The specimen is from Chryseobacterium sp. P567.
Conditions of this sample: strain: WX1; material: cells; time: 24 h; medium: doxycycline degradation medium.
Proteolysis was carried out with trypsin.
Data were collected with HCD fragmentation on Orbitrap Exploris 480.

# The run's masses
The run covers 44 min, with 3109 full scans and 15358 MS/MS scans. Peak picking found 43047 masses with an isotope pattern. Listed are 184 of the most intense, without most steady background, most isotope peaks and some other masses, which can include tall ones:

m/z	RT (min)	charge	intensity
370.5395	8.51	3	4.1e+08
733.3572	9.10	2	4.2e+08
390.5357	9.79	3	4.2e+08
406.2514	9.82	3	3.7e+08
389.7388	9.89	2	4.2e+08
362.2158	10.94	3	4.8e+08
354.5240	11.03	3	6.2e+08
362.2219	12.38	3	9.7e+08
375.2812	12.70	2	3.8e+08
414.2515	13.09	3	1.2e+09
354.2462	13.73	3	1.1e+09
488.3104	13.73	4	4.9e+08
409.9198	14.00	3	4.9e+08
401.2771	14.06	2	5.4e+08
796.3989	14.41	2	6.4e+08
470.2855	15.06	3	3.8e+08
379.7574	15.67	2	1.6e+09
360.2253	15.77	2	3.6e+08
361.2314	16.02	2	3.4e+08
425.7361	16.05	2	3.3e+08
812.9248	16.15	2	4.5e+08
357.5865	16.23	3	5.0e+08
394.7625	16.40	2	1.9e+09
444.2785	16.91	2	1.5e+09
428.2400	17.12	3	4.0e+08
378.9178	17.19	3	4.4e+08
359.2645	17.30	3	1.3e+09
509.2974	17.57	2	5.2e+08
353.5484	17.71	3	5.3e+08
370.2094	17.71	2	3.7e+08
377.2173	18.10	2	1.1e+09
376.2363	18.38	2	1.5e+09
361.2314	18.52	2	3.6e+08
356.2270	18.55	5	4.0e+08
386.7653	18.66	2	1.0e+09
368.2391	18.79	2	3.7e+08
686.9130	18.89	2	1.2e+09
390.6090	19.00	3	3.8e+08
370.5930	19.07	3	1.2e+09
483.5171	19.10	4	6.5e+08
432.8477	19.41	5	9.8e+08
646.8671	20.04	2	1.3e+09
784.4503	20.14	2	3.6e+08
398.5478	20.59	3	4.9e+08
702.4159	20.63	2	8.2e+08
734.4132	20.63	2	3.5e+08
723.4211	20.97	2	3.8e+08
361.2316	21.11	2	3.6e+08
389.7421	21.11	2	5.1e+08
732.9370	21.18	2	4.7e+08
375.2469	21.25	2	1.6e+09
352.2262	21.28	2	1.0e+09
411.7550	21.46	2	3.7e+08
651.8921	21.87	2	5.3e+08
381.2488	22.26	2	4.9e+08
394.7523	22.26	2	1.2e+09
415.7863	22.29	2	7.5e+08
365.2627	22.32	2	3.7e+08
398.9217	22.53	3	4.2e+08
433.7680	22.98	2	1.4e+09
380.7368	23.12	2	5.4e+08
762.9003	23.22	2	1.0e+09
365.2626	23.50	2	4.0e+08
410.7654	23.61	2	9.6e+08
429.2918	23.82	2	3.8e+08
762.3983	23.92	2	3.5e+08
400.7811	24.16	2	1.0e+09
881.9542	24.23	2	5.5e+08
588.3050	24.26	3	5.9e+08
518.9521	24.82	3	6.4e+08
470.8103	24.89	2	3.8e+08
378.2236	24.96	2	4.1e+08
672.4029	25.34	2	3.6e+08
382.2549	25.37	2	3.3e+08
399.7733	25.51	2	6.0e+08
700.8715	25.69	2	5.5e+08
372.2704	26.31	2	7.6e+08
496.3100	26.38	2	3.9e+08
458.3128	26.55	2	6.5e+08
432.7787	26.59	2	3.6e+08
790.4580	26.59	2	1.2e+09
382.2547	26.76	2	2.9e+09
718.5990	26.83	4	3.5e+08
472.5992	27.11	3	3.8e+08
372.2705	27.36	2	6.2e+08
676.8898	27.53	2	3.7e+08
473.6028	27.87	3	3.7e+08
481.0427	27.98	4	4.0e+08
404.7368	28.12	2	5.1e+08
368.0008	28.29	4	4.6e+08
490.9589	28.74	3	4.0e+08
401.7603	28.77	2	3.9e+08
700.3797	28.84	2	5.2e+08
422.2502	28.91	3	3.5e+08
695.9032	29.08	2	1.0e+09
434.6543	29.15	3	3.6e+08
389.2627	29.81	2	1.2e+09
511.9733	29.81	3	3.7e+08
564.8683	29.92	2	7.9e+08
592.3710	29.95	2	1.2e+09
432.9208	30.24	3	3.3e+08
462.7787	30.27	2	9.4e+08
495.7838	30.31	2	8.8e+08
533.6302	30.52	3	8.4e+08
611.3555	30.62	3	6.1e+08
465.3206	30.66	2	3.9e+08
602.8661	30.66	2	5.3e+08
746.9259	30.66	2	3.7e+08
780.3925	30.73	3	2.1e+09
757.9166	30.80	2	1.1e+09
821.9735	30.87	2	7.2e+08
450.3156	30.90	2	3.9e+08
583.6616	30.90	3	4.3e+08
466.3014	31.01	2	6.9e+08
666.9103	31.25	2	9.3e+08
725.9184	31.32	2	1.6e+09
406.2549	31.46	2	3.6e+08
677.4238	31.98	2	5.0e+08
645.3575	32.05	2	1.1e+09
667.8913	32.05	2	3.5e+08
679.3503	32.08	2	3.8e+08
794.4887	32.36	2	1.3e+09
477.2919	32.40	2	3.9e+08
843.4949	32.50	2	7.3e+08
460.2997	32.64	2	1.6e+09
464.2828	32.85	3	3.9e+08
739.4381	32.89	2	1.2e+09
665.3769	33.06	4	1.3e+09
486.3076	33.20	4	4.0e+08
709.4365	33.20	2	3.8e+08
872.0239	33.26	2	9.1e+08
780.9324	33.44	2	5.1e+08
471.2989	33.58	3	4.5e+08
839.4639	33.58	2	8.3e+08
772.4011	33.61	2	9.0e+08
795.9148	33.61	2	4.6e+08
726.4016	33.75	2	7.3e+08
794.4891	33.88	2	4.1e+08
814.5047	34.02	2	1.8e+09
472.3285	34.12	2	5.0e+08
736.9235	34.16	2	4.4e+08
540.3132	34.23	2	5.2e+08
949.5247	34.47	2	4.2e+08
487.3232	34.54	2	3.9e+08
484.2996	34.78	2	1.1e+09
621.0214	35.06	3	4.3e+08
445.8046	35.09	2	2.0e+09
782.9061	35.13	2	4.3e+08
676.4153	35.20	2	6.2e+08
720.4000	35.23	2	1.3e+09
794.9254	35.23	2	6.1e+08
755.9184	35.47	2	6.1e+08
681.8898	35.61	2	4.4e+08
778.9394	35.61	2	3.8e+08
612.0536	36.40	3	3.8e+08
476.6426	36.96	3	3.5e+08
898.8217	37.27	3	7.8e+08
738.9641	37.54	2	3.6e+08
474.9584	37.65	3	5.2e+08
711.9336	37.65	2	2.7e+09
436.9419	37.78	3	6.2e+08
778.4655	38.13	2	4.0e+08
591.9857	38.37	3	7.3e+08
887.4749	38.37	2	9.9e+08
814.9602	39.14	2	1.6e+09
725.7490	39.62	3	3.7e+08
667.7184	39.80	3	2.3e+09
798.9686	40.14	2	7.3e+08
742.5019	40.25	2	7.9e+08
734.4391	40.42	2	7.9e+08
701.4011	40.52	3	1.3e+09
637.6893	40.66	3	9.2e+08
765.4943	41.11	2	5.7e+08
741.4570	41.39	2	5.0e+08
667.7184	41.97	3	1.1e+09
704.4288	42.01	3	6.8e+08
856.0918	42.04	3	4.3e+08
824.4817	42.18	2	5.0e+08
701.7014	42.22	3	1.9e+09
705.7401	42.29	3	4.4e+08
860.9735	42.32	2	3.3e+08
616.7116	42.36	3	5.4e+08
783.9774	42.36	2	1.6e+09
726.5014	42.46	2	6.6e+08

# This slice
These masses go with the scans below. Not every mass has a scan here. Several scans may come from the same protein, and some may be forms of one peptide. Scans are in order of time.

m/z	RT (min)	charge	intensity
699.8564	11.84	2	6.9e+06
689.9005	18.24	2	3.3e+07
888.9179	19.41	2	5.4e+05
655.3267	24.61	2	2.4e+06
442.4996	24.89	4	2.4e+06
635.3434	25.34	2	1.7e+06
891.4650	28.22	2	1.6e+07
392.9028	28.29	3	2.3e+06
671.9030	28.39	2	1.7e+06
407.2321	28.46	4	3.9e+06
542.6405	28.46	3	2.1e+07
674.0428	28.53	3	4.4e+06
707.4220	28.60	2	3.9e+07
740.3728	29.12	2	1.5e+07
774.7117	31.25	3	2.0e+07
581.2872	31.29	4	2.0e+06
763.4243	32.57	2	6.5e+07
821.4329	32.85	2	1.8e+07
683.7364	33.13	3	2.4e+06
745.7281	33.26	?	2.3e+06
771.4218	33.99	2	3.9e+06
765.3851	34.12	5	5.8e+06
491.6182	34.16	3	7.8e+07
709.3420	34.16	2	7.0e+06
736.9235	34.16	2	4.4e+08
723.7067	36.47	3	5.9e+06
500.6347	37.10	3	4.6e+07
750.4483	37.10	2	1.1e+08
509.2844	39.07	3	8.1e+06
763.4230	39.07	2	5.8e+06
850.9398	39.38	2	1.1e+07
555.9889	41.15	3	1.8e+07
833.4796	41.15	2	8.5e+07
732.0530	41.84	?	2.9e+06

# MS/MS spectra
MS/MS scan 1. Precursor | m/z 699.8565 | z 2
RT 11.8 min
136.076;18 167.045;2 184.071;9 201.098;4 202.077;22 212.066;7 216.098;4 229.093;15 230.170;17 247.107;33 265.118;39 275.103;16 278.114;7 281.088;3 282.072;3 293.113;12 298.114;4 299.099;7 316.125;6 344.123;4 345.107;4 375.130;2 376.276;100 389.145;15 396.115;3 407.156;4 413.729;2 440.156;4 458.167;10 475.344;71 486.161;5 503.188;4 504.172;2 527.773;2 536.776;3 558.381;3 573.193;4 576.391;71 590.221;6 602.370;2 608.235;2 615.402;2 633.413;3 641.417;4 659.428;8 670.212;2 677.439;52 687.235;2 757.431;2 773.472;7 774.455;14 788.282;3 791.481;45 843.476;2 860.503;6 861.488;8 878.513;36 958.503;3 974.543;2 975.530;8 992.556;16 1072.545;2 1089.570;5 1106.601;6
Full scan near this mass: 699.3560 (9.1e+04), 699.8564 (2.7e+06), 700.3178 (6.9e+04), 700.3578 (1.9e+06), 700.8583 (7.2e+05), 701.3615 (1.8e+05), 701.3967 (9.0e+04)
Best candidate: EYNNSNTTVK(tmt), 99%
Protein: Nitrogen fixation protein FixH (EU348_13265, A0A411DNZ7, Chryseobacterium indologenes)
Labelled peaks: 376.28: y1; 576.39: y3; 475.34: y2; 677.44: y4; 791.48: y5; 265.12: a2; 878.51: y6; 136.08: Y immonium; 230.17: whole tag; 992.56: y7; 275.10: b2-H2O; 229.09: int(NN); 389.15: b3-H2O; 774.46: y5-NH3; 293.11: b2; 861.49: y6-NH3; 975.53: y7-NH3; 659.43: y4-H2O; 773.47: y5-H2O; 278.11: int(YN); 1106.60: y8; 316.13: int(NNS); 860.50: y6-H2O; 590.22: b5-H2O; 1089.57: y8-NH3; 201.10: int(NN-CO); 298.11: int(NNS-H2O); 216.10: int(NT); 407.16: b3; 503.19: b4-H2O; 558.38: y3-H2O; 608.24: b5; 504.17: b4-NH3; 974.54: y7-H2O

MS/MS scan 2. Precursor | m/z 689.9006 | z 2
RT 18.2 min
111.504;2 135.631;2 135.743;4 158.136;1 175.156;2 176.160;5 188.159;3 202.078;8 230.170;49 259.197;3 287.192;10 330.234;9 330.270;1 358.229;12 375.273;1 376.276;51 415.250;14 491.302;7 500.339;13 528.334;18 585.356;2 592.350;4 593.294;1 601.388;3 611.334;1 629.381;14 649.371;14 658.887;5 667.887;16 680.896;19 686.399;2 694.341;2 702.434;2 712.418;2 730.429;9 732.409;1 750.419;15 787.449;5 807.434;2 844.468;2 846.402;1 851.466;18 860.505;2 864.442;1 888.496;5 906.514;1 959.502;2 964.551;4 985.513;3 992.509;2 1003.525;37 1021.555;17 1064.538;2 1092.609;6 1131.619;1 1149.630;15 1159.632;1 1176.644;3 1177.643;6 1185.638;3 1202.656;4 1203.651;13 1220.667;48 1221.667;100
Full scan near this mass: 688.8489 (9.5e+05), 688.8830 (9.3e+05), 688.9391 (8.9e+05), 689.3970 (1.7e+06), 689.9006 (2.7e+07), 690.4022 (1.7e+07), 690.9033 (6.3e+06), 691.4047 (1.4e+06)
Best candidate: (tmt)-GAGLTTGTDK(tmt), 99%
Protein: Glycine betaine ABC transporter substrate-binding protein (EG352_20300, A0AAD1DXX2, Chryseobacterium indologenes)
Labelled peaks: 376.28: y1; 230.17: whole tag; 1003.53: b9; 680.90: p-H2O^2; 851.47: y6; 528.33: b4; 750.42: y5; 649.37: y4; 629.38: b5; 415.25: b3; 500.34: a4; 358.23: b2; 287.19: b1; 730.43: b6; 330.23: a2; 491.30: y2; 1092.61: y9; 888.50: b8; 787.45: b7; 592.35: y3; 964.55: y7; 259.20: a1; 601.39: a5; 985.51: b9-H2O; 860.51: a8; 712.42: b6-H2O; 702.43: a6; 732.41: y5-H2O

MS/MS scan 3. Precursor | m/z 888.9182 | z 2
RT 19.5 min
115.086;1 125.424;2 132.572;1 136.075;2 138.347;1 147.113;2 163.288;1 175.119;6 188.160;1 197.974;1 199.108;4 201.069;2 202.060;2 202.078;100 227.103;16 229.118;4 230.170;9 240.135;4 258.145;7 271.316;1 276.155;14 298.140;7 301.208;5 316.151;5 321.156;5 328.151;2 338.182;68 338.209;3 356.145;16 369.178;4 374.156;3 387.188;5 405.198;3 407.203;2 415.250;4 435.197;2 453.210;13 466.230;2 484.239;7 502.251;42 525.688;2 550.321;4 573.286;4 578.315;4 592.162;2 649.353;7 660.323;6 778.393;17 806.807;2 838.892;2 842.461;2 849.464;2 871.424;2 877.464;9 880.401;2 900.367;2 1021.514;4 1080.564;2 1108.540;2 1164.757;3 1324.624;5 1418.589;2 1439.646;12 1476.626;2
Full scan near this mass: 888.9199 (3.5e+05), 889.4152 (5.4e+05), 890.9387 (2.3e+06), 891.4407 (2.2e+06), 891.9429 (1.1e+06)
Best candidate: none found

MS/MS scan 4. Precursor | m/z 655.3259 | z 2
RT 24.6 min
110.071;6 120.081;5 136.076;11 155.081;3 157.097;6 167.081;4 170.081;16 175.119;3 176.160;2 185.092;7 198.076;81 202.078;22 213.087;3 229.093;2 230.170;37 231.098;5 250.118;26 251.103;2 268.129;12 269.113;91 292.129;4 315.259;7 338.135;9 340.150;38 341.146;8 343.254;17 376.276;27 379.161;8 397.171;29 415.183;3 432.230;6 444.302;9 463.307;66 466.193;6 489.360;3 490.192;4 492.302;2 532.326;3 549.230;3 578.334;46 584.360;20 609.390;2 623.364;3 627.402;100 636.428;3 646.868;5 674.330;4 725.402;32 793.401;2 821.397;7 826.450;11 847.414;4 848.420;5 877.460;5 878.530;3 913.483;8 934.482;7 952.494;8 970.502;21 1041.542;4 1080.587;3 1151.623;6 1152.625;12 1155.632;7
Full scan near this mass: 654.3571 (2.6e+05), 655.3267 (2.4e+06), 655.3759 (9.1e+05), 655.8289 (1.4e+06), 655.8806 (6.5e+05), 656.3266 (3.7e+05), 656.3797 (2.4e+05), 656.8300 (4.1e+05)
Best candidate: no confident match

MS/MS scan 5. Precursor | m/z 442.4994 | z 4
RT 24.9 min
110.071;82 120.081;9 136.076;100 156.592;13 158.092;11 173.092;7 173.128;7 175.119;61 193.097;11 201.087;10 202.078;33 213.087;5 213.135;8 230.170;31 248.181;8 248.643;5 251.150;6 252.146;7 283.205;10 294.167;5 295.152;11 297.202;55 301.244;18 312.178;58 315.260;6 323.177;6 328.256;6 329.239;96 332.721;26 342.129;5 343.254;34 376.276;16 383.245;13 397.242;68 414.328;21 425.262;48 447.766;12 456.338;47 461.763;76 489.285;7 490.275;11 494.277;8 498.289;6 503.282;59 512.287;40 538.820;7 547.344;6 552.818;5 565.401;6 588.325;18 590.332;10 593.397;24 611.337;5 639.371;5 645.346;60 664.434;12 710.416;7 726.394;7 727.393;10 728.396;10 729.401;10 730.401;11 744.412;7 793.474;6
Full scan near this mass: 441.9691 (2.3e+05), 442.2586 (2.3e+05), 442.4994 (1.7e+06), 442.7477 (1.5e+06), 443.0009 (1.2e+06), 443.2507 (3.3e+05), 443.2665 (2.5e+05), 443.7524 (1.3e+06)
Best candidate: (tmt)-ILHAEQ(deam)TVGYIHR, 99%
Protein: NADH-quinone oxidoreductase subunit D (nuoD, A0A1Z3W852, Chryseobacterium indologenes)
Labelled peaks: 136.08: Y immonium; 110.07: H immonium; 461.76: b6^2; 397.24: b5^2; 175.12: y1; 645.35: y5; 503.28: b7-H2O^2; 312.18: y2; 297.20: b3^2; 425.26: y3; 456.34: b2; 512.29: b7^2; 343.25: b1; 230.17: whole tag; 332.72: b4^2; 593.40: b3; 588.33: y4; 156.59: y2^2; 664.43: b4; 295.15: y2-NH3; 158.09: y1-NH3; 201.09: int(AE); 727.39: y6-NH3; 590.33: b9^2; 213.14: y3^2; 173.09: int(AE-CO); 744.41: y6; 323.18: y5^2; 251.15: int(LH); 315.26: a1; 565.40: a3; 793.47: b5; 294.17: y2-H2O; 552.82: b8-H2O^2

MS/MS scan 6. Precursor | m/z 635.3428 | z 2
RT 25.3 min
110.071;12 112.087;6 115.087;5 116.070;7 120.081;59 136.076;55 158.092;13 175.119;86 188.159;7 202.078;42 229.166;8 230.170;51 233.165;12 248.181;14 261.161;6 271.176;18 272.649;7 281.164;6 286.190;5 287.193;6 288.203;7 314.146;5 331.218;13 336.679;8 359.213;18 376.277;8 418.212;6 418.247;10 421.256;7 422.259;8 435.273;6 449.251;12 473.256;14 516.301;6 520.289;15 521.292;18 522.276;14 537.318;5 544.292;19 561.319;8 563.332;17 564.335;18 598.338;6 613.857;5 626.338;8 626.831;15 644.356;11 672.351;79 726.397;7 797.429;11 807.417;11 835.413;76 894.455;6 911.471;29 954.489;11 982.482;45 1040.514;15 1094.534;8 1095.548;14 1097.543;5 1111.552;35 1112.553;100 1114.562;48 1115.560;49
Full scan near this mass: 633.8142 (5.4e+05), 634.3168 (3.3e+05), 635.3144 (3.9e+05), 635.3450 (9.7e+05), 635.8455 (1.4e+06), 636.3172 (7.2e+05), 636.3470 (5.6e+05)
Best candidate: (tmt)-ENAQYFIR, 99%
Protein: Cholesterol oxidase (EU348_14780, A0A411DPR6, Chryseobacterium indologenes)
Labelled peaks: 175.12: y1; 672.35: b4; 835.41: b5; 120.08: F immonium; 136.08: Y immonium; 230.17: whole tag; 982.48: b6; 911.47: y7; 544.29: b3; 271.18: y2-NH3; 359.21: b1; 626.83: p-NH3^2; 473.26: b2; 331.22: a1; 158.09: y1-NH3; 233.17: int(FI-CO); 807.42: a5; 954.49: a6; 797.43: y6; 644.36: a4; 418.25: y3-NH3; 626.34: p-H2O^2; 726.40: y5; 288.20: y2; 112.09: R-NH3 immonium; 261.16: int(FI); 516.30: a3; 435.27: y3; 598.34: y4; 314.15: int(NAQ)

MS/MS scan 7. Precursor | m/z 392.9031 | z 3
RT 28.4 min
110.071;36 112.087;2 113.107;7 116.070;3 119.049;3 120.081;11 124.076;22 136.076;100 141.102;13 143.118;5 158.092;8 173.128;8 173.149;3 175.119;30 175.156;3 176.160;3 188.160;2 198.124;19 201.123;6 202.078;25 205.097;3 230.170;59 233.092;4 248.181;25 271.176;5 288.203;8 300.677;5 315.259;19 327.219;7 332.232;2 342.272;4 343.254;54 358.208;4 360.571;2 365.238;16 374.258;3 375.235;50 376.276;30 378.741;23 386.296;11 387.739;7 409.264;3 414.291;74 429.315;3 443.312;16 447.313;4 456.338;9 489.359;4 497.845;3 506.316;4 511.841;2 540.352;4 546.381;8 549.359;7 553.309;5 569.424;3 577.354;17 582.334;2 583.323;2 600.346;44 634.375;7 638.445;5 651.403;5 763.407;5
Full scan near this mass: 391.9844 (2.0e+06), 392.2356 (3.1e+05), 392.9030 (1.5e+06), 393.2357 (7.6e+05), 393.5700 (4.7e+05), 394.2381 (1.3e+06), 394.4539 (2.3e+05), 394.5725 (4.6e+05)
Best candidate: (tmt)-IAYGS(-h2o)VSLR, 85%
Protein: Amidinotransferase (EU348_12095, A0A411DND2, Chryseobacterium indologenes)
Labelled peaks: 136.08: Y immonium; 414.29: b2; 230.17: whole tag; 343.25: b1; 375.24: y3; 600.35: y6; 175.12: y1; 315.26: a1; 577.35: b3; 386.30: a2; 173.13: int(SL-CO); 158.09: y1-NH3; 288.20: y2; 634.38: b4; 549.36: a3; 201.12: int(SL); 300.68: y6^2; 763.41: y7; 271.18: y2-NH3; 358.21: y3-NH3; 583.32: y6-NH3; 112.09: R-NH3 immonium; 582.33: y6-H2O

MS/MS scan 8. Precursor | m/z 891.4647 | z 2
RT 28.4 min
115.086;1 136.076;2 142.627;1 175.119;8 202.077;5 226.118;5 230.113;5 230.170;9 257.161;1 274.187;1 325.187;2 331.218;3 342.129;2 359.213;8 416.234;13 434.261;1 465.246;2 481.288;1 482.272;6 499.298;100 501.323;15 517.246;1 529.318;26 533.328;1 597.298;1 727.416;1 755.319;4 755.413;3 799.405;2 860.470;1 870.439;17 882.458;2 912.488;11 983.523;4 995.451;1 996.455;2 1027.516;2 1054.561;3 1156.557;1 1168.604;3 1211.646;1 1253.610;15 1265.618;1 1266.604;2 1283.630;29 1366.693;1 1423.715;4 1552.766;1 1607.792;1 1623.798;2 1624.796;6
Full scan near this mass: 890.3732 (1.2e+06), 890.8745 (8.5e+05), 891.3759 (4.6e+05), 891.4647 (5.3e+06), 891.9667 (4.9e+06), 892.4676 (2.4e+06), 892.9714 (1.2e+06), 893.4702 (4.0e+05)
Best candidate: (tmt)-EGLPEDLANDPQVR, 99%
Protein: Lipopolysaccharide export system ATP-binding protein LptB (lptB, A0A411DJI5, Chryseobacterium indologenes)
Labelled peaks: 499.30: y4; 1283.63: b10; 529.32: b3; 870.44: b6; 1253.61: y11; 501.32: a3; 416.23: b2; 912.49: y8; 230.17: whole tag; 175.12: y1; 359.21: b1; 482.27: y4-NH3; 226.12: int(PQ); 1423.72: y13; 983.52: b7; 331.22: a1; 755.41: b5; 1054.56: b8; 1168.60: b9; 1027.52: y9; 882.46: p-H2O^2; 325.19: int(PQV); 342.13: int(PED); 799.41: y7; 1266.60: b10-NH3; 1265.62: b10-H2O; 257.16: y2-NH3; 274.19: y2; 727.42: a5; 481.29: y4-H2O; 1366.69: y12; 1156.56: y10; 597.30: y5-NH3

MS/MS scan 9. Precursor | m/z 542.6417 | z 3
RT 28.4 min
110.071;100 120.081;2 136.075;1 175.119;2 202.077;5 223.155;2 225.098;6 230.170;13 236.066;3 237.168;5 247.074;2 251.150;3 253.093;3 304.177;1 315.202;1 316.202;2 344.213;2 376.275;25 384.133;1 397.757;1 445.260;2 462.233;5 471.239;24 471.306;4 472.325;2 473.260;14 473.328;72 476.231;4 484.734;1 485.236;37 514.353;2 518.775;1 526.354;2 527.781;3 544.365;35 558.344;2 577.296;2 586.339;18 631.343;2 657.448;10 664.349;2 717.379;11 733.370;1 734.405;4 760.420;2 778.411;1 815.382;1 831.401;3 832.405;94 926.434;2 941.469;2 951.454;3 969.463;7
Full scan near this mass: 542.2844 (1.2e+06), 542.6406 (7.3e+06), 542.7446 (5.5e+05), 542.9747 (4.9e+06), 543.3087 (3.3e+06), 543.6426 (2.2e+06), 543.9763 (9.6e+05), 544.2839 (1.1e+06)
Best candidate: (tmt)-NEIMDHLAPK(tmt), 99%
Protein: Glutamate-1-semialdehyde 2,1-aminomutase (hemL, A0AAD1DVB4, Chryseobacterium indologenes)
Labelled peaks: 110.07: H immonium; 832.41: b5; 473.33: y2; 485.24: b6^2; 544.37: y3; 376.28: y1; 586.34: b3; 230.17: whole tag; 717.38: b4; 657.45: y4; 969.46: b6; 225.10: int(DH-CO); 237.17: y2^2; 476.23: b6-H2O^2; 253.09: int(DH); 951.45: b6-H2O; 251.15: int(HL); 526.35: y3-H2O; 344.21: b1; 223.16: int(HL-CO); 247.07: int(MD); 941.47: a6; 577.30: b8^2; 445.26: a2; 558.34: a3; 384.13: int(MDH); 815.38: b5-NH3; 397.76: y5^2

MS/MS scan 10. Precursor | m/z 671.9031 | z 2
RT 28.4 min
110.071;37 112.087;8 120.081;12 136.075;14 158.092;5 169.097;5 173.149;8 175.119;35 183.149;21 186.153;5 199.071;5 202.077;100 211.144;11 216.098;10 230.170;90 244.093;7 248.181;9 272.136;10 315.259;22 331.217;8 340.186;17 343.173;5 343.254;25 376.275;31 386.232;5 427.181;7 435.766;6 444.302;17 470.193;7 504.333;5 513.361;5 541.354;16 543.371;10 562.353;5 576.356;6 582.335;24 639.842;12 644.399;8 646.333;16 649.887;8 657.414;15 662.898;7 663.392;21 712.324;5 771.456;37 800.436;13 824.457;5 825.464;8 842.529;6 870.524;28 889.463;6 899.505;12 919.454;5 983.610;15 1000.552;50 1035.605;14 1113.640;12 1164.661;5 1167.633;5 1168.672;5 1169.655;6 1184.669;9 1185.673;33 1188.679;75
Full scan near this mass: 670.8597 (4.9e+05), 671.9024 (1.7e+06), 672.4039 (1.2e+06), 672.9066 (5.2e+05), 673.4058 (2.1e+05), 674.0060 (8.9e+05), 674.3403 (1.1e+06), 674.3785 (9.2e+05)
Best candidate: (tmt)-ITVNNVIANR, 99%
Protein: Uridine phosphorylase (EG352_01785, A0A1Z3VZK3, Chryseobacterium indologenes)
Labelled peaks: 230.17: whole tag; 1000.55: y9; 771.46: b5; 175.12: y1; 870.52: b6; 343.25: b1; 315.26: a1; 663.39: p-NH3^2; 444.30: b2; 657.41: b4; 983.61: b7; 800.44: y7; 899.51: y8; 272.14: y2-NH3; 543.37: b3; 112.09: R-NH3 immonium; 662.90: p-H2O^2; 842.53: a6; 343.17: y3-NH3; 158.09: y1-NH3

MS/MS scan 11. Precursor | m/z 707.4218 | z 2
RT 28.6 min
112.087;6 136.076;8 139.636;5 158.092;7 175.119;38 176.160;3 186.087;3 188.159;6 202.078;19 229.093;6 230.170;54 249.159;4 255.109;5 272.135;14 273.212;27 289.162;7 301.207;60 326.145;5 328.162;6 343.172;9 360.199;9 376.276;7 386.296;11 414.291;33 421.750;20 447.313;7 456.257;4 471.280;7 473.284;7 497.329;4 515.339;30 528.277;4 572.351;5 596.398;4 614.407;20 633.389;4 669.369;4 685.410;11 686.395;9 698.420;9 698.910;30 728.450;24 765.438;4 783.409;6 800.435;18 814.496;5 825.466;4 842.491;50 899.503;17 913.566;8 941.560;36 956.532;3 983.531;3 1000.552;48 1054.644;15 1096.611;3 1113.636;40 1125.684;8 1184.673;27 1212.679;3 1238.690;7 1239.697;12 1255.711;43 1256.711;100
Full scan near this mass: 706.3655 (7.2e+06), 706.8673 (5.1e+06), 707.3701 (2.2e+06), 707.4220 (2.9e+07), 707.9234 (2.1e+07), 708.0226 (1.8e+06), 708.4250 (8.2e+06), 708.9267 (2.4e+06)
Against scan 10, the neutral mass is about 71.04 Da heavier. Shared peaks include that scan's y1, y7, y8 and y9. Moved by the same mass: scan 10's b1 to 414.29 (b2 here), b2 to 515.34 (b3 here), b3 to 614.41 (b4 here), b4 to 728.45 (b5 here), b5 to 842.49 (b6 here).
Best candidate: (tmt)-AITVNNVIANR, 99%
Protein: Uridine phosphorylase (EG352_01785, A0A1Z3VZK3, Chryseobacterium indologenes)
Labelled peaks: 301.21: b1; 230.17: whole tag; 842.49: b6; 1000.55: y9; 1113.64: y10; 175.12: y1; 941.56: b7; 414.29: b2; 515.34: b3; 698.91: p-NH3^2; 273.21: a1; 728.45: b5; 614.41: b4; 800.44: y7; 899.50: y8; 1054.64: b8; 272.14: y2-NH3; 386.30: a2; 686.40: y6; 698.42: p-H2O^2; 360.20: y3; 343.17: y3-NH3; 913.57: a7; 1125.68: b9; 473.28: y4; 158.09: y1-NH3; 289.16: y2; 229.09: int(NN); 112.09: R-NH3 immonium; 328.16: int(VNN); 783.41: y7-NH3; 572.35: y5; 814.50: a6; 669.37: y6-NH3; 497.33: b3-H2O; 596.40: b4-H2O; 825.47: b6-NH3; 456.26: y4-NH3; 186.09: int(AN); 983.53: y9-NH3; 1096.61: y10-NH3

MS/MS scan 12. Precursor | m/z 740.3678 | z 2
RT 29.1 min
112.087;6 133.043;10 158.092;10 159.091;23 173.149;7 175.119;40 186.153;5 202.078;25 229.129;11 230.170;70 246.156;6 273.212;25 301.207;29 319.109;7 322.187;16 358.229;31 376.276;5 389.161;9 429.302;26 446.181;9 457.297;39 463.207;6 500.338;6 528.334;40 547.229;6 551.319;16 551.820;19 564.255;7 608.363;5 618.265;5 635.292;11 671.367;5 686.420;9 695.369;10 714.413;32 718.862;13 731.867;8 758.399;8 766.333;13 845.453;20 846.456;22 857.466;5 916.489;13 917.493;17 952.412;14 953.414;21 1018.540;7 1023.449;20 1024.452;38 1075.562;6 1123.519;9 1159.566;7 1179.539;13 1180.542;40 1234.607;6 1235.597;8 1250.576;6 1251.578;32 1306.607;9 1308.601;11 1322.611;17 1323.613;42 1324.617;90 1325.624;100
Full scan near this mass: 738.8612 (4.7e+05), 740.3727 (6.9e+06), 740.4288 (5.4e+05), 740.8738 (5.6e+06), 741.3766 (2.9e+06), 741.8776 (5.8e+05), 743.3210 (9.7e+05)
Best candidate: (tmt)-AGVAWMATGC(cam)AR, 90%
Protein: Acyl-CoA dehydrogenase (EU348_13355, A0A411DP89, Chryseobacterium indologenes)
Labelled peaks: 230.17: whole tag; 175.12: y1; 528.33: b4; 457.30: b3; 714.41: b5; 358.23: b2; 301.21: b1; 429.30: a3; 273.21: a1; 159.09: W immonium; 845.45: b6; 1023.45: y9; 952.41: y8; 766.33: y7; 916.49: b7; 1179.54: y11; 635.29: y6; 229.13: y2-NH3; 158.09: y1-NH3; 133.04: C(cam) immonium; 389.16: y3-NH3; 446.18: y4-NH3; 686.42: a5; 731.87: p-NH3^2; 564.26: y5; 319.11: int(TGC(cam)); 547.23: y5-NH3; 246.16: y2; 112.09: R-NH3 immonium; 500.34: a4; 463.21: y4; 618.27: y6-NH3

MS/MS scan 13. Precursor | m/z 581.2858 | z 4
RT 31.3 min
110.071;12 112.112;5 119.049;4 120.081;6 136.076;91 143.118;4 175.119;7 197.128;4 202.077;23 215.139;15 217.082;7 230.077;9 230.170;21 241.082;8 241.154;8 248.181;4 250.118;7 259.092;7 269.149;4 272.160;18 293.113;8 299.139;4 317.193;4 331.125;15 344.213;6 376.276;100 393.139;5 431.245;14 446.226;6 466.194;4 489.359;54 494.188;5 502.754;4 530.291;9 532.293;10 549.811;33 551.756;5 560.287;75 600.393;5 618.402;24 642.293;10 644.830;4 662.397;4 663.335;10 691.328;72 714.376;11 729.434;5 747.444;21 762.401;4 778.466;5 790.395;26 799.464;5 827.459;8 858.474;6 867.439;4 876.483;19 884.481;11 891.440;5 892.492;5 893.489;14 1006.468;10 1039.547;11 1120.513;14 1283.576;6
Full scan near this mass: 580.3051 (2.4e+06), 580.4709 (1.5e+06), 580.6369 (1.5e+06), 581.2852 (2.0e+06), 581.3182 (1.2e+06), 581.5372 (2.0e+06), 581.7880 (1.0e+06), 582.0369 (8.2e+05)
Best candidate: (tmt)-NSEMVTDNYYEEELK(tmt), 99%
Protein: Nitrogen fixation protein FixH (EU348_13265, A0A411DNZ7, Chryseobacterium indologenes)
Labelled peaks: 376.28: y1; 136.08: Y immonium; 560.29: b3; 691.33: b4; 489.36: y2; 790.40: b5; 618.40: y3; 747.44: y4; 230.17: whole tag; 876.48: y5; 331.13: int(TDN); 1120.51: b8; 431.25: b2; 1039.55: y6; 532.29: a3; 1006.47: b7; 663.34: a4; 230.08: int(DN); 293.11: int(YE); 241.08: int(EE-H2O); 217.08: int(SE); 259.09: int(EE); 858.47: y5-H2O; 344.21: b1; 1283.58: b9; 729.43: y4-H2O; 891.44: b6; 600.39: y3-H2O; 494.19: int(TDNY); 393.14: int(DNY); 762.40: a5

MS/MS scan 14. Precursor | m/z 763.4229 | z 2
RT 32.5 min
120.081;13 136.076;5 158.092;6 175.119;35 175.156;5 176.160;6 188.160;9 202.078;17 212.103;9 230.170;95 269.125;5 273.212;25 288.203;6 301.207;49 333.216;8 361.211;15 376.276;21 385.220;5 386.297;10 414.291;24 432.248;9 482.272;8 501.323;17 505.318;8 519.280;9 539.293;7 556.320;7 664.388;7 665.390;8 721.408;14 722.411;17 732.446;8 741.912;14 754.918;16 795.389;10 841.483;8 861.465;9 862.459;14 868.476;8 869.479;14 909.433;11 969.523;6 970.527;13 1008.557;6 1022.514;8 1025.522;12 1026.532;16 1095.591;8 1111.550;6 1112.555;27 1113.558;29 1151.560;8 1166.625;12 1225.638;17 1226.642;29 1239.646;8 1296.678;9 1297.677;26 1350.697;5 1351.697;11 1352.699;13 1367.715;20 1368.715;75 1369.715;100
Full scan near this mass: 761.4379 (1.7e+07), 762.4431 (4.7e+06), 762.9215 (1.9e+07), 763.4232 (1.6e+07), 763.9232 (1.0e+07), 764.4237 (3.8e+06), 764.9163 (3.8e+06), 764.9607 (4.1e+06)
Best candidate: (tmt)-ALSYGFTGPNLR as its M+1 isotope, 99%
Protein: NADH-quinone oxidoreductase subunit D (nuoD, A0A1Z3W852, Chryseobacterium indologenes)
Labelled peaks: 230.17: whole tag; 301.21: b1; 175.12: y1; 1113.56: y10 iso2; 1112.56: y10 iso1; 273.21: a1; 414.29: b2; 722.41: b5 iso1; 501.32: b3; 721.41: b5; 869.48: b6 iso1; 970.53: b7 iso1; 120.08: F immonium; 386.30: a2; 861.47: y8; 868.48: b6; 665.39: b4 iso1; 482.27: y4-NH3; 664.39: b4; 539.29: y5-NH3; 556.32: y5; 158.09: y1-NH3; 1111.55: y10; 288.20: y2; 969.52: b7; 136.08: Y immonium; 385.22: y3-NH3; 269.13: int(GPN)

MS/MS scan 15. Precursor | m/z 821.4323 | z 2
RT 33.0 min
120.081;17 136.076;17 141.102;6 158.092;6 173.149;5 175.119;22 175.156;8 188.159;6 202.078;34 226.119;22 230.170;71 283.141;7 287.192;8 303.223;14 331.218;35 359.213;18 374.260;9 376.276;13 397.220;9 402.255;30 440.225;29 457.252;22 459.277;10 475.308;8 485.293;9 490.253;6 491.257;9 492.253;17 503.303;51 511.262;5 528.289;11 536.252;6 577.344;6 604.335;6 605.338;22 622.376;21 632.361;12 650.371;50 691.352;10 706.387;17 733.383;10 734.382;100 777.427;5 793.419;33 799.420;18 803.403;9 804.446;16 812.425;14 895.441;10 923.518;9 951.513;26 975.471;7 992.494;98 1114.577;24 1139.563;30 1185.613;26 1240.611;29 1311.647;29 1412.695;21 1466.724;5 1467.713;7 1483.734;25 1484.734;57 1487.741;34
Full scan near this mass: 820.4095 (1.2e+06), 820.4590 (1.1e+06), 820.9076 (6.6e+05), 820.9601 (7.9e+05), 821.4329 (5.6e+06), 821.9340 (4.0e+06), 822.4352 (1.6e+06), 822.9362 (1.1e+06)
Best candidate: (tmt)-TATFPGFYAPQGR, 99%
Protein: Uridine phosphorylase (EG352_01785, A0A1Z3VZK3, Chryseobacterium indologenes)
Labelled peaks: 992.49: y9; 230.17: whole tag; 503.30: b3; 650.37: b4; 331.22: b1; 402.26: b2; 1139.56: y10; 1240.61: y11; 1311.65: y12; 440.23: y4-NH3; 951.51: b7; 1185.61: b9; 1114.58: b8; 226.12: int(PQ); 175.12: y1; 457.25: y4; 622.38: a4; 136.08: Y immonium; 120.08: F immonium; 804.45: b6; 303.22: a1; 812.43: p-H2O^2; 632.36: b4-H2O; 528.29: y5; 895.44: y8; 691.35: y6; 485.29: b3-H2O; 374.26: a2; 923.52: a7; 475.31: a3; 283.14: int(PQG); 975.47: y9-NH3; 158.09: y1-NH3; 536.25: int(PGFYA); 511.26: y5-NH3

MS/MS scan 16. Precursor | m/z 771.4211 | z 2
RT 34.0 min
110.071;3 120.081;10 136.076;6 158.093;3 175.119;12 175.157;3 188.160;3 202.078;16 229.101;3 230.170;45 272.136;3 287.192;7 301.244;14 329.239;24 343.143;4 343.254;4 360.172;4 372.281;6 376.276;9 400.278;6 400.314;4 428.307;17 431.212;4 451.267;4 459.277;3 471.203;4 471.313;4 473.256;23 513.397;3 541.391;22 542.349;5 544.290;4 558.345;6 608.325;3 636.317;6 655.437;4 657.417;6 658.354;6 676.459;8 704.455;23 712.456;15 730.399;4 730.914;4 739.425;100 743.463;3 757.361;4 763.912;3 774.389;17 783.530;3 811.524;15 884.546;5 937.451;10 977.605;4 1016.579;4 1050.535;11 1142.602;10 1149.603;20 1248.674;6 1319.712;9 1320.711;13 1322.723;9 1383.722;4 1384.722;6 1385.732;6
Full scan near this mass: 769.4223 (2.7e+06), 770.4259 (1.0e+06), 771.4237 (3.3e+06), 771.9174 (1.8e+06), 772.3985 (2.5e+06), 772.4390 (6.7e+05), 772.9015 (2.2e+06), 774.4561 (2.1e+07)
Best candidate: (tmt)-VVLYPM(ox)FASNR, 99%
Protein: Amidinotransferase (EU348_12095, A0A411DND2, Chryseobacterium indologenes)
Labelled peaks: 739.43: p-CH4SO^2; 230.17: whole tag; 329.24: b1; 704.46: b4; 541.39: b3; 1149.60: y10-CH4SO; 428.31: b2; 774.39: y7-CH4SO; 301.24: a1; 175.12: y1; 1050.54: y9-CH4SO; 937.45: y8-CH4SO; 120.08: F immonium; 676.46: a4; 136.08: Y immonium; 884.55: b6-CH4SO; 400.31: a2; 158.09: y1-NH3; 513.40: a3; 272.14: y2-NH3

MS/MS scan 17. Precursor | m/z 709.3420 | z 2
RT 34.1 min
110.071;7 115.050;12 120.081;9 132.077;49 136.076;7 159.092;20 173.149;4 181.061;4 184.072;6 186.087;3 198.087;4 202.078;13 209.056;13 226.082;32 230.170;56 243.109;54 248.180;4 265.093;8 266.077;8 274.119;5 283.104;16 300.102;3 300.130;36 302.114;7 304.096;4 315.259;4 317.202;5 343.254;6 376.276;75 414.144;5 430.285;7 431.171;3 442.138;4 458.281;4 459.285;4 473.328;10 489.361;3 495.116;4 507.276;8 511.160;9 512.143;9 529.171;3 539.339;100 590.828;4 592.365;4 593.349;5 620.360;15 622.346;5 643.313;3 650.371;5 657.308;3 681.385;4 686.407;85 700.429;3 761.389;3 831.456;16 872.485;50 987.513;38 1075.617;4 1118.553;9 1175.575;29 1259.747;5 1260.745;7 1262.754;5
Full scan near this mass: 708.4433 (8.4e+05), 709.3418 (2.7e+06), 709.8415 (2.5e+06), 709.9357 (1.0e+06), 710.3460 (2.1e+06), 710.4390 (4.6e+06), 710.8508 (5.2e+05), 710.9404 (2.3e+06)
Best candidate: NQGMDWFYK(tmt), 99%
Protein: Uncharacterized protein (EU348_05625, A0A411DK28, Chryseobacterium indologenes)
Labelled peaks: 539.34: y2; 686.41: y3; 376.28: y1; 230.17: whole tag; 243.11: b2; 872.49: y4; 987.51: y5; 300.13: b3; 226.08: b2-NH3; 1175.58: y7; 159.09: W immonium; 283.10: b3-NH3; 1118.55: y6; 120.08: F immonium; 136.08: Y immonium; 302.11: int(DW); 414.14: b4-NH3; 274.12: int(DW-CO); 304.10: int(GMD); 529.17: b5-NH3; 643.31: y8-H2O^2; 186.09: int(QG); 431.17: b4

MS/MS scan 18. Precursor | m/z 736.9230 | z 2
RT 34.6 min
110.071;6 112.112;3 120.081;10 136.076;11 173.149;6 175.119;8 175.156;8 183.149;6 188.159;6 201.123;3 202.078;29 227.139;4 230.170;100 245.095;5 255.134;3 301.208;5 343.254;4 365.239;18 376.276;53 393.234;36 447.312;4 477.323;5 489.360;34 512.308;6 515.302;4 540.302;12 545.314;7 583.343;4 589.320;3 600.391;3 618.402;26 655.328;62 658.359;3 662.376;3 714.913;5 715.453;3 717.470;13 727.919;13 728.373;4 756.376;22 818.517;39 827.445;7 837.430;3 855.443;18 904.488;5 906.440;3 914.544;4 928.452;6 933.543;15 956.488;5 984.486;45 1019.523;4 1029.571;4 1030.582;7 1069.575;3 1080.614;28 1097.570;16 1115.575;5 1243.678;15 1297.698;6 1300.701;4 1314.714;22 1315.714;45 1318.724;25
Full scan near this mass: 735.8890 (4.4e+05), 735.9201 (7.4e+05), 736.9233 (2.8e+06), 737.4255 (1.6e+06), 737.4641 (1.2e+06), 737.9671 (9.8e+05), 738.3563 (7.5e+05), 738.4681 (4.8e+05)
Best candidate: (tmt)-YFDTVEIK(tmt), 99%
Protein: Uridine phosphorylase (EG352_01785, A0A1Z3VZK3, Chryseobacterium indologenes)
Labelled peaks: 230.17: whole tag; 655.33: b3; 376.28: y1; 984.49: b6; 818.52: y5; 393.23: b1; 489.36: y2; 1080.61: y7; 618.40: y3; 756.38: b4; 855.44: b5; 365.24: a1; 1097.57: b7; 933.54: y6; 717.47: y4; 727.92: p-H2O^2; 540.30: b2; 136.08: Y immonium; 120.08: F immonium; 827.45: a5; 512.31: a2; 956.49: a6; 837.43: b5-H2O; 1069.58: a7; 600.39: y3-H2O; 201.12: int(TV)

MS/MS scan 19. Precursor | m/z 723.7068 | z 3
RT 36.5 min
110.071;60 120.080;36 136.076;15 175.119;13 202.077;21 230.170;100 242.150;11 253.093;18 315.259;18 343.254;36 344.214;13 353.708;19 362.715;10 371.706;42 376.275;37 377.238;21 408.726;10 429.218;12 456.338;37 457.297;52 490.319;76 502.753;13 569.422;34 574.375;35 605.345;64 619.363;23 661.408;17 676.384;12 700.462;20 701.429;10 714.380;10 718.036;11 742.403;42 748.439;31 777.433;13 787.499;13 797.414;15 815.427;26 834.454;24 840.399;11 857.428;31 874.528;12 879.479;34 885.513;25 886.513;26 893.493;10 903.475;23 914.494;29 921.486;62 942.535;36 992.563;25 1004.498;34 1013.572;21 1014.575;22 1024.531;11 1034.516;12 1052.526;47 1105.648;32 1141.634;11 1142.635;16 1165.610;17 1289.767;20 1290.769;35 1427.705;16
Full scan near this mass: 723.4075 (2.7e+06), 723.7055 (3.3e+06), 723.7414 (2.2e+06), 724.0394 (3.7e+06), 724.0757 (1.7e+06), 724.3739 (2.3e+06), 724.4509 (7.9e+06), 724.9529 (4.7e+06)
Best candidate: (tmt)-FLEGTGSMIFDHDNK(tmt), 99%
Protein: Amidinotransferase (EU348_12095, A0A411DND2, Chryseobacterium indologenes)
Labelled peaks: 230.17: whole tag; 490.32: b2; 605.35: y3; 921.49: b7; 110.07: H immonium; 1052.53: b8; 371.71: y4^2; 742.40: y4; 376.28: y1; 120.08: F immonium; 1004.50: y6; 857.43: y5; 834.45: b6; 903.48: b7-H2O; 619.36: b3; 377.24: b1; 253.09: int(DH); 1165.61: b9; 1427.71: b11; 502.75: y6^2; 777.43: b5; 429.22: y5^2; 676.38: b4; 1034.52: b8-H2O; 840.40: b13^2; 1024.53: a8; 718.04: p-NH3^3; 893.49: a7

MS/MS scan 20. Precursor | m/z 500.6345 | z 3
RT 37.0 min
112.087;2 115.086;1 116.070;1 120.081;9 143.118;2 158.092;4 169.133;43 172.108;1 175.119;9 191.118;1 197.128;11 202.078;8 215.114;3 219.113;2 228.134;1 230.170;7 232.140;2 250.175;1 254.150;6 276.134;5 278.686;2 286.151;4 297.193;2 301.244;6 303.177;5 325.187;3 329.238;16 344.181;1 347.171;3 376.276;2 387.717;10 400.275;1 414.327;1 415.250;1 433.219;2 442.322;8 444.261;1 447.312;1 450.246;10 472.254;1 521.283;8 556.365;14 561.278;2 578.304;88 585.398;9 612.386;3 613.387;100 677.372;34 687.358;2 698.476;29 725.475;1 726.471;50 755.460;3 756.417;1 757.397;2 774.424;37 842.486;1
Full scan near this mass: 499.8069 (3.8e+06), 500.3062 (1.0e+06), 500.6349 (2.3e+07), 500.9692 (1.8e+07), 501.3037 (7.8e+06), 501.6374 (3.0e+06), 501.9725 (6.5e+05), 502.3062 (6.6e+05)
Best candidate: (tmt)-VIGGGLPVGAFAGR, 99%
Protein: Glutamate-1-semialdehyde 2,1-aminomutase (hemL, A0AAD1DVB4, Chryseobacterium indologenes)
Labelled peaks: 613.39: b5; 578.30: y6; 726.47: b6; 169.13: int(PV-CO); 774.42: y8; 677.37: y7; 698.48: a6; 329.24: b1; 556.37: b4; 197.13: int(PV); 450.25: y4; 387.72: y8^2; 120.08: F immonium; 175.12: y1; 442.32: b2; 521.28: y5; 230.17: whole tag; 254.15: int(PVG); 301.24: a1; 276.13: int(GAF); 303.18: y3; 286.15: y3-NH3; 158.09: y1-NH3; 347.17: int(GAFA); 215.11: y2-NH3; 325.19: int(GGLP); 561.28: y6-NH3; 433.22: y4-NH3; 232.14: y2; 757.40: y8-NH3; 112.09: R-NH3 immonium; 219.11: int(AF); 228.13: int(IGG); 191.12: int(AF-CO); 444.26: y9^2; 472.25: int(PVGAF); 414.33: a2

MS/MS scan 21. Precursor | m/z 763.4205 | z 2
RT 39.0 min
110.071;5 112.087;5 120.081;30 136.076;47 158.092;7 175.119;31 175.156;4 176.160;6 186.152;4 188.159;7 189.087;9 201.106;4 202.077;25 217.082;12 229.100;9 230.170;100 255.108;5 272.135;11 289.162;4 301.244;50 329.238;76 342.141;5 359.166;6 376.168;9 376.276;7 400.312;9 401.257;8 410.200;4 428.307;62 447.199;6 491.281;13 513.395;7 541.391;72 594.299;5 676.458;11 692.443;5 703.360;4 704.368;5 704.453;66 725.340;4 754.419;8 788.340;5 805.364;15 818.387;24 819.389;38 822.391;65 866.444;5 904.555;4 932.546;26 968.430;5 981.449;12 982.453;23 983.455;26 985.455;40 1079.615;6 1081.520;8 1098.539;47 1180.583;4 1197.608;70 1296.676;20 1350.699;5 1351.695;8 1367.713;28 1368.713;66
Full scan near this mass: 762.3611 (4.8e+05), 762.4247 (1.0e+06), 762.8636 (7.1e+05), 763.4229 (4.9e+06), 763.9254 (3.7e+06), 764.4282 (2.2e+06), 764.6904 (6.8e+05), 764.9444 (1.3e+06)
Compared with scan 16, the neutral mass is about 16.00 Da lighter. Recurring here: that scan's b1, b2, b3, b4 and y1.
Best candidate: (tmt)-VVLYPMFASNR, 99%
Protein: Amidinotransferase (EU348_12095, A0A411DND2, Chryseobacterium indologenes)
Labelled peaks: 230.17: whole tag; 329.24: b1; 541.39: b3; 1197.61: y10; 704.45: b4; 822.39: y7; 428.31: b2; 301.24: a1; 1098.54: y9; 136.08: Y immonium; 985.46: y8; 175.12: y1; 120.08: F immonium; 932.55: b6; 805.36: y7-NH3; 676.46: a4; 272.14: y2-NH3; 400.31: a2; 376.17: int(PMF); 229.10: int(PM); 754.42: p-H2O^2; 1081.52: y9-NH3; 158.09: y1-NH3; 513.40: a3; 359.17: y3-NH3; 1079.62: b7; 112.09: R-NH3 immonium; 968.43: y8-NH3; 594.30: y5; 289.16: y2; 201.11: int(PM-CO); 725.34: y6; 1180.58: y10-NH3; 904.56: a6

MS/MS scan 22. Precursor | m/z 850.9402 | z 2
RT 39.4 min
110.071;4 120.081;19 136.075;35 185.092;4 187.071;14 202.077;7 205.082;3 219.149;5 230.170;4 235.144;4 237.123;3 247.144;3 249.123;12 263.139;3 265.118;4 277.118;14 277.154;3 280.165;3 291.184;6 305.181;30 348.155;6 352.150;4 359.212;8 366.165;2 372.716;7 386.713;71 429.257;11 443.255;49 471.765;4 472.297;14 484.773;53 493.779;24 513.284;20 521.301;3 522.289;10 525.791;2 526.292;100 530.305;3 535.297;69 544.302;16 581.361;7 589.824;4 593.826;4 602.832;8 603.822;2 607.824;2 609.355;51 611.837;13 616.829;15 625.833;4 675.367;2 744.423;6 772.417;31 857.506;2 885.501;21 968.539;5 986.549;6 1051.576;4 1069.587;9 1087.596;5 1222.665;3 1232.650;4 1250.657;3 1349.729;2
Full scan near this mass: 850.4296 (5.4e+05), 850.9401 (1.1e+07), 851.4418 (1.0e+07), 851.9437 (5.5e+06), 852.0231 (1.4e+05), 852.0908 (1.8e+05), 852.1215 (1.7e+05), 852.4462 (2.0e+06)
Best candidate: (tmt)-ELHYLTTYVFEG, 99%
Protein: Lipopolysaccharide export system ATP-binding protein LptB (lptB, A0A411DJI5, Chryseobacterium indologenes)
Labelled peaks: 535.30: b7-H2O^2; 484.77: b6-H2O^2; 609.36: b3; 136.08: Y immonium; 772.42: b4; 493.78: b6^2; 885.50: b5; 120.08: F immonium; 544.30: b7^2; 616.83: b8-H2O^2; 472.30: b2; 187.07: y2-H2O; 277.12: int(FE); 249.12: int(FE-CO); 1069.59: b7-H2O; 359.21: b1; 581.36: a3; 348.16: int(TTY-H2O); 986.55: b6; 744.42: a4; 1087.60: b7; 968.54: b6-H2O; 219.15: int(VF-CO); 625.83: b8^2; 352.15: y3; 235.14: int(YV-CO); 1232.65: b8-H2O; 265.12: int(TY); 110.07: H immonium; 230.17: whole tag; 263.14: int(YV); 1250.66: b8; 247.14: int(VF); 1222.67: a8; 205.08: y2; 237.12: int(TY-CO); 277.15: int(YL); 366.17: int(TTY); 675.37: b9^2; 1349.73: b9; 857.51: a5

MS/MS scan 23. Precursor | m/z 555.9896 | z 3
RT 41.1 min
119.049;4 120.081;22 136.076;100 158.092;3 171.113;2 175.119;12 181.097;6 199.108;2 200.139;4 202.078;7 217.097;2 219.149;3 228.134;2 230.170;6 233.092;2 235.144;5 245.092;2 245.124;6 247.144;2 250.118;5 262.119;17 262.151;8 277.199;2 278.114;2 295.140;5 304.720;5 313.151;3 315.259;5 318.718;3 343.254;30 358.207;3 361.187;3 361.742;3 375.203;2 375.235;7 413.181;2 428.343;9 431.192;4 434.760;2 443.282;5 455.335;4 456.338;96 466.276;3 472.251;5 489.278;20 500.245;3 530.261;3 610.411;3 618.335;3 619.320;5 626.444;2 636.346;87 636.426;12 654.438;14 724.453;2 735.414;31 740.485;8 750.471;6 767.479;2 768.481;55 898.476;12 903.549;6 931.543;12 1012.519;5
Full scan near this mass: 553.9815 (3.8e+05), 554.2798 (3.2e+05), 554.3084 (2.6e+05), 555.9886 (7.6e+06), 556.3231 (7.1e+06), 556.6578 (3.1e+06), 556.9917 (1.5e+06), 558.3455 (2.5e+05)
Best candidate: (tmt)-LIPTNYVFNISR, 99%
Protein: Uncharacterized protein (EU348_05625, A0A411DK28, Chryseobacterium indologenes)
Labelled peaks: 136.08: Y immonium; 456.34: b2; 636.35: y5; 768.48: b5; 735.41: y6; 343.25: b1; 120.08: F immonium; 489.28: y4; 262.12: int(FN); 654.44: b4; 175.12: y1; 636.43: b4-H2O; 898.48: y7; 931.54: b6; 428.34: a2; 740.49: a5; 262.15: y2; 375.24: y3; 245.12: y2-NH3; 230.17: whole tag; 181.10: int(PT-H2O); 903.55: a6; 750.47: b5-H2O; 315.26: a1; 472.25: y4-NH3; 1012.52: y8; 250.12: int(NY-CO); 619.32: y5-NH3; 295.14: int(PTN-H2O); 200.14: int(NI-CO); 361.19: int(VFN); 358.21: y3-NH3; 219.15: int(VF-CO); 158.09: y1-NH3; 313.15: int(PTN); 618.34: y5-H2O; 171.11: int(PT-CO); 247.14: int(VF); 228.13: int(NI); 375.20: int(FNI); 626.44: a4; 199.11: int(PT); 278.11: int(NY)

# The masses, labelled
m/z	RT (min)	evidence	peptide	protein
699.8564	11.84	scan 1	EYNNSNTTVK(tmt)	Nitrogen fixation protein FixH (A0A411DNZ7)
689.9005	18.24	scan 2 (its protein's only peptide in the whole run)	(tmt)-GAGLTTGTDK(tmt)	Glycine betaine ABC transporter substrate-binding protein (A0AAD1DXX2) (rests on one peptide)
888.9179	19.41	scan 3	no label	-
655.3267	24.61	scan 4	no label	-
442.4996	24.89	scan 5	(tmt)-ILHAEQ(deam)TVGYIHR	nuoD
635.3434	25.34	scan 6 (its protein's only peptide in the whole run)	(tmt)-ENAQYFIR	Cholesterol oxidase (A0A411DPR6) (rests on one peptide)
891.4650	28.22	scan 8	(tmt)-EGLPEDLANDPQVR	lptB
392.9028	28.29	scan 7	(tmt)-IAYGS(-h2o)VSLR	Amidinotransferase (A0A411DND2)
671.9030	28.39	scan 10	(tmt)-ITVNNVIANR	Uridine phosphorylase (A0A1Z3VZK3)
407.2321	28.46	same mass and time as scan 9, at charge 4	(tmt)-NEIMDHLAPK(tmt)	hemL
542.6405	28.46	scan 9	(tmt)-NEIMDHLAPK(tmt)	hemL
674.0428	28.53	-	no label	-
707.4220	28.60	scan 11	(tmt)-AITVNNVIANR	Uridine phosphorylase (A0A1Z3VZK3)
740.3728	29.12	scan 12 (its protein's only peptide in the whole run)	(tmt)-AGVAWMATGC(cam)AR	Acyl-CoA dehydrogenase (A0A411DP89) (rests on one peptide)
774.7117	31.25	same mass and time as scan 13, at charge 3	(tmt)-NSEMVTDNYYEEELK(tmt)	Nitrogen fixation protein FixH (A0A411DNZ7)
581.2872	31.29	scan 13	(tmt)-NSEMVTDNYYEEELK(tmt)	Nitrogen fixation protein FixH (A0A411DNZ7)
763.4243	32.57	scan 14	(tmt)-ALSYGFTGPNLR as its M+1 isotope	nuoD
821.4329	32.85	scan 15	(tmt)-TATFPGFYAPQGR	Uridine phosphorylase (A0A1Z3VZK3)
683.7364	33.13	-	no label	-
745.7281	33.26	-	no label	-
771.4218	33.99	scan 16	(tmt)-VVLYPM(ox)FASNR	Amidinotransferase (A0A411DND2)
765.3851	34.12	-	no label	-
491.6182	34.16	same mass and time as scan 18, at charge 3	(tmt)-YFDTVEIK(tmt)	Uridine phosphorylase (A0A1Z3VZK3)
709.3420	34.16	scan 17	NQGMDWFYK(tmt)	Uncharacterized protein (A0A411DK28)
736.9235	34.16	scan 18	(tmt)-YFDTVEIK(tmt)	Uridine phosphorylase (A0A1Z3VZK3)
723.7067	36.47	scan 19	(tmt)-FLEGTGSMIFDHDNK(tmt)	Amidinotransferase (A0A411DND2)
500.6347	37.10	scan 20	(tmt)-VIGGGLPVGAFAGR	hemL
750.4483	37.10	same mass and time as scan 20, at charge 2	(tmt)-VIGGGLPVGAFAGR	hemL
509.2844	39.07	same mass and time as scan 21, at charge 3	(tmt)-VVLYPMFASNR	Amidinotransferase (A0A411DND2)
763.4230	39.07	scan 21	(tmt)-VVLYPMFASNR	Amidinotransferase (A0A411DND2)
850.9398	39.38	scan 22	(tmt)-ELHYLTTYVFEG	lptB
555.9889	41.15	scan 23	(tmt)-LIPTNYVFNISR	Uncharacterized protein (A0A411DK28)
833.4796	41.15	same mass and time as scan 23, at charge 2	(tmt)-LIPTNYVFNISR	Uncharacterized protein (A0A411DK28)
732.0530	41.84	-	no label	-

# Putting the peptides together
- Scans 1 and 13: 2 peptides of Nitrogen fixation protein FixH (EU348_13265, A0A411DNZ7, Chryseobacterium indologenes). These scans cover residues 34-48 and 82-91 of its 150 residues.
- Scans 5 and 14: 2 peptides of NADH-quinone oxidoreductase subunit D (nuoD, A0A1Z3W852, Chryseobacterium indologenes). These scans cover residues 50-62 and 227-238 of its 407 residues.
- Scans 7, 16, 19 and 21: 3 peptides of Amidinotransferase (EU348_12095, A0A411DND2, Chryseobacterium indologenes). These scans cover residues 87-97 and 131-154 of its 307 residues.
- Scans 8 and 22: 2 peptides of Lipopolysaccharide export system ATP-binding protein LptB (lptB, A0A411DJI5, Chryseobacterium indologenes). These scans cover residues 216-229 and 342-353 of its 353 residues.
- Scans 9 and 20: 2 peptides of Glutamate-1-semialdehyde 2,1-aminomutase (hemL, A0AAD1DVB4, Chryseobacterium indologenes). These scans cover residues 268-291 of its 429 residues.
- Scans 10, 11, 15 and 18: 4 peptides of Uridine phosphorylase (EG352_01785, A0A1Z3VZK3, Chryseobacterium indologenes). These scans cover residues 47-54, 195-207 and 248-258 of its 284 residues.
- Scans 17 and 23: 2 peptides of Uncharacterized protein (EU348_05625, A0A411DK28, Chryseobacterium indologenes). These scans cover residues 38-49 and 159-167 of its 261 residues.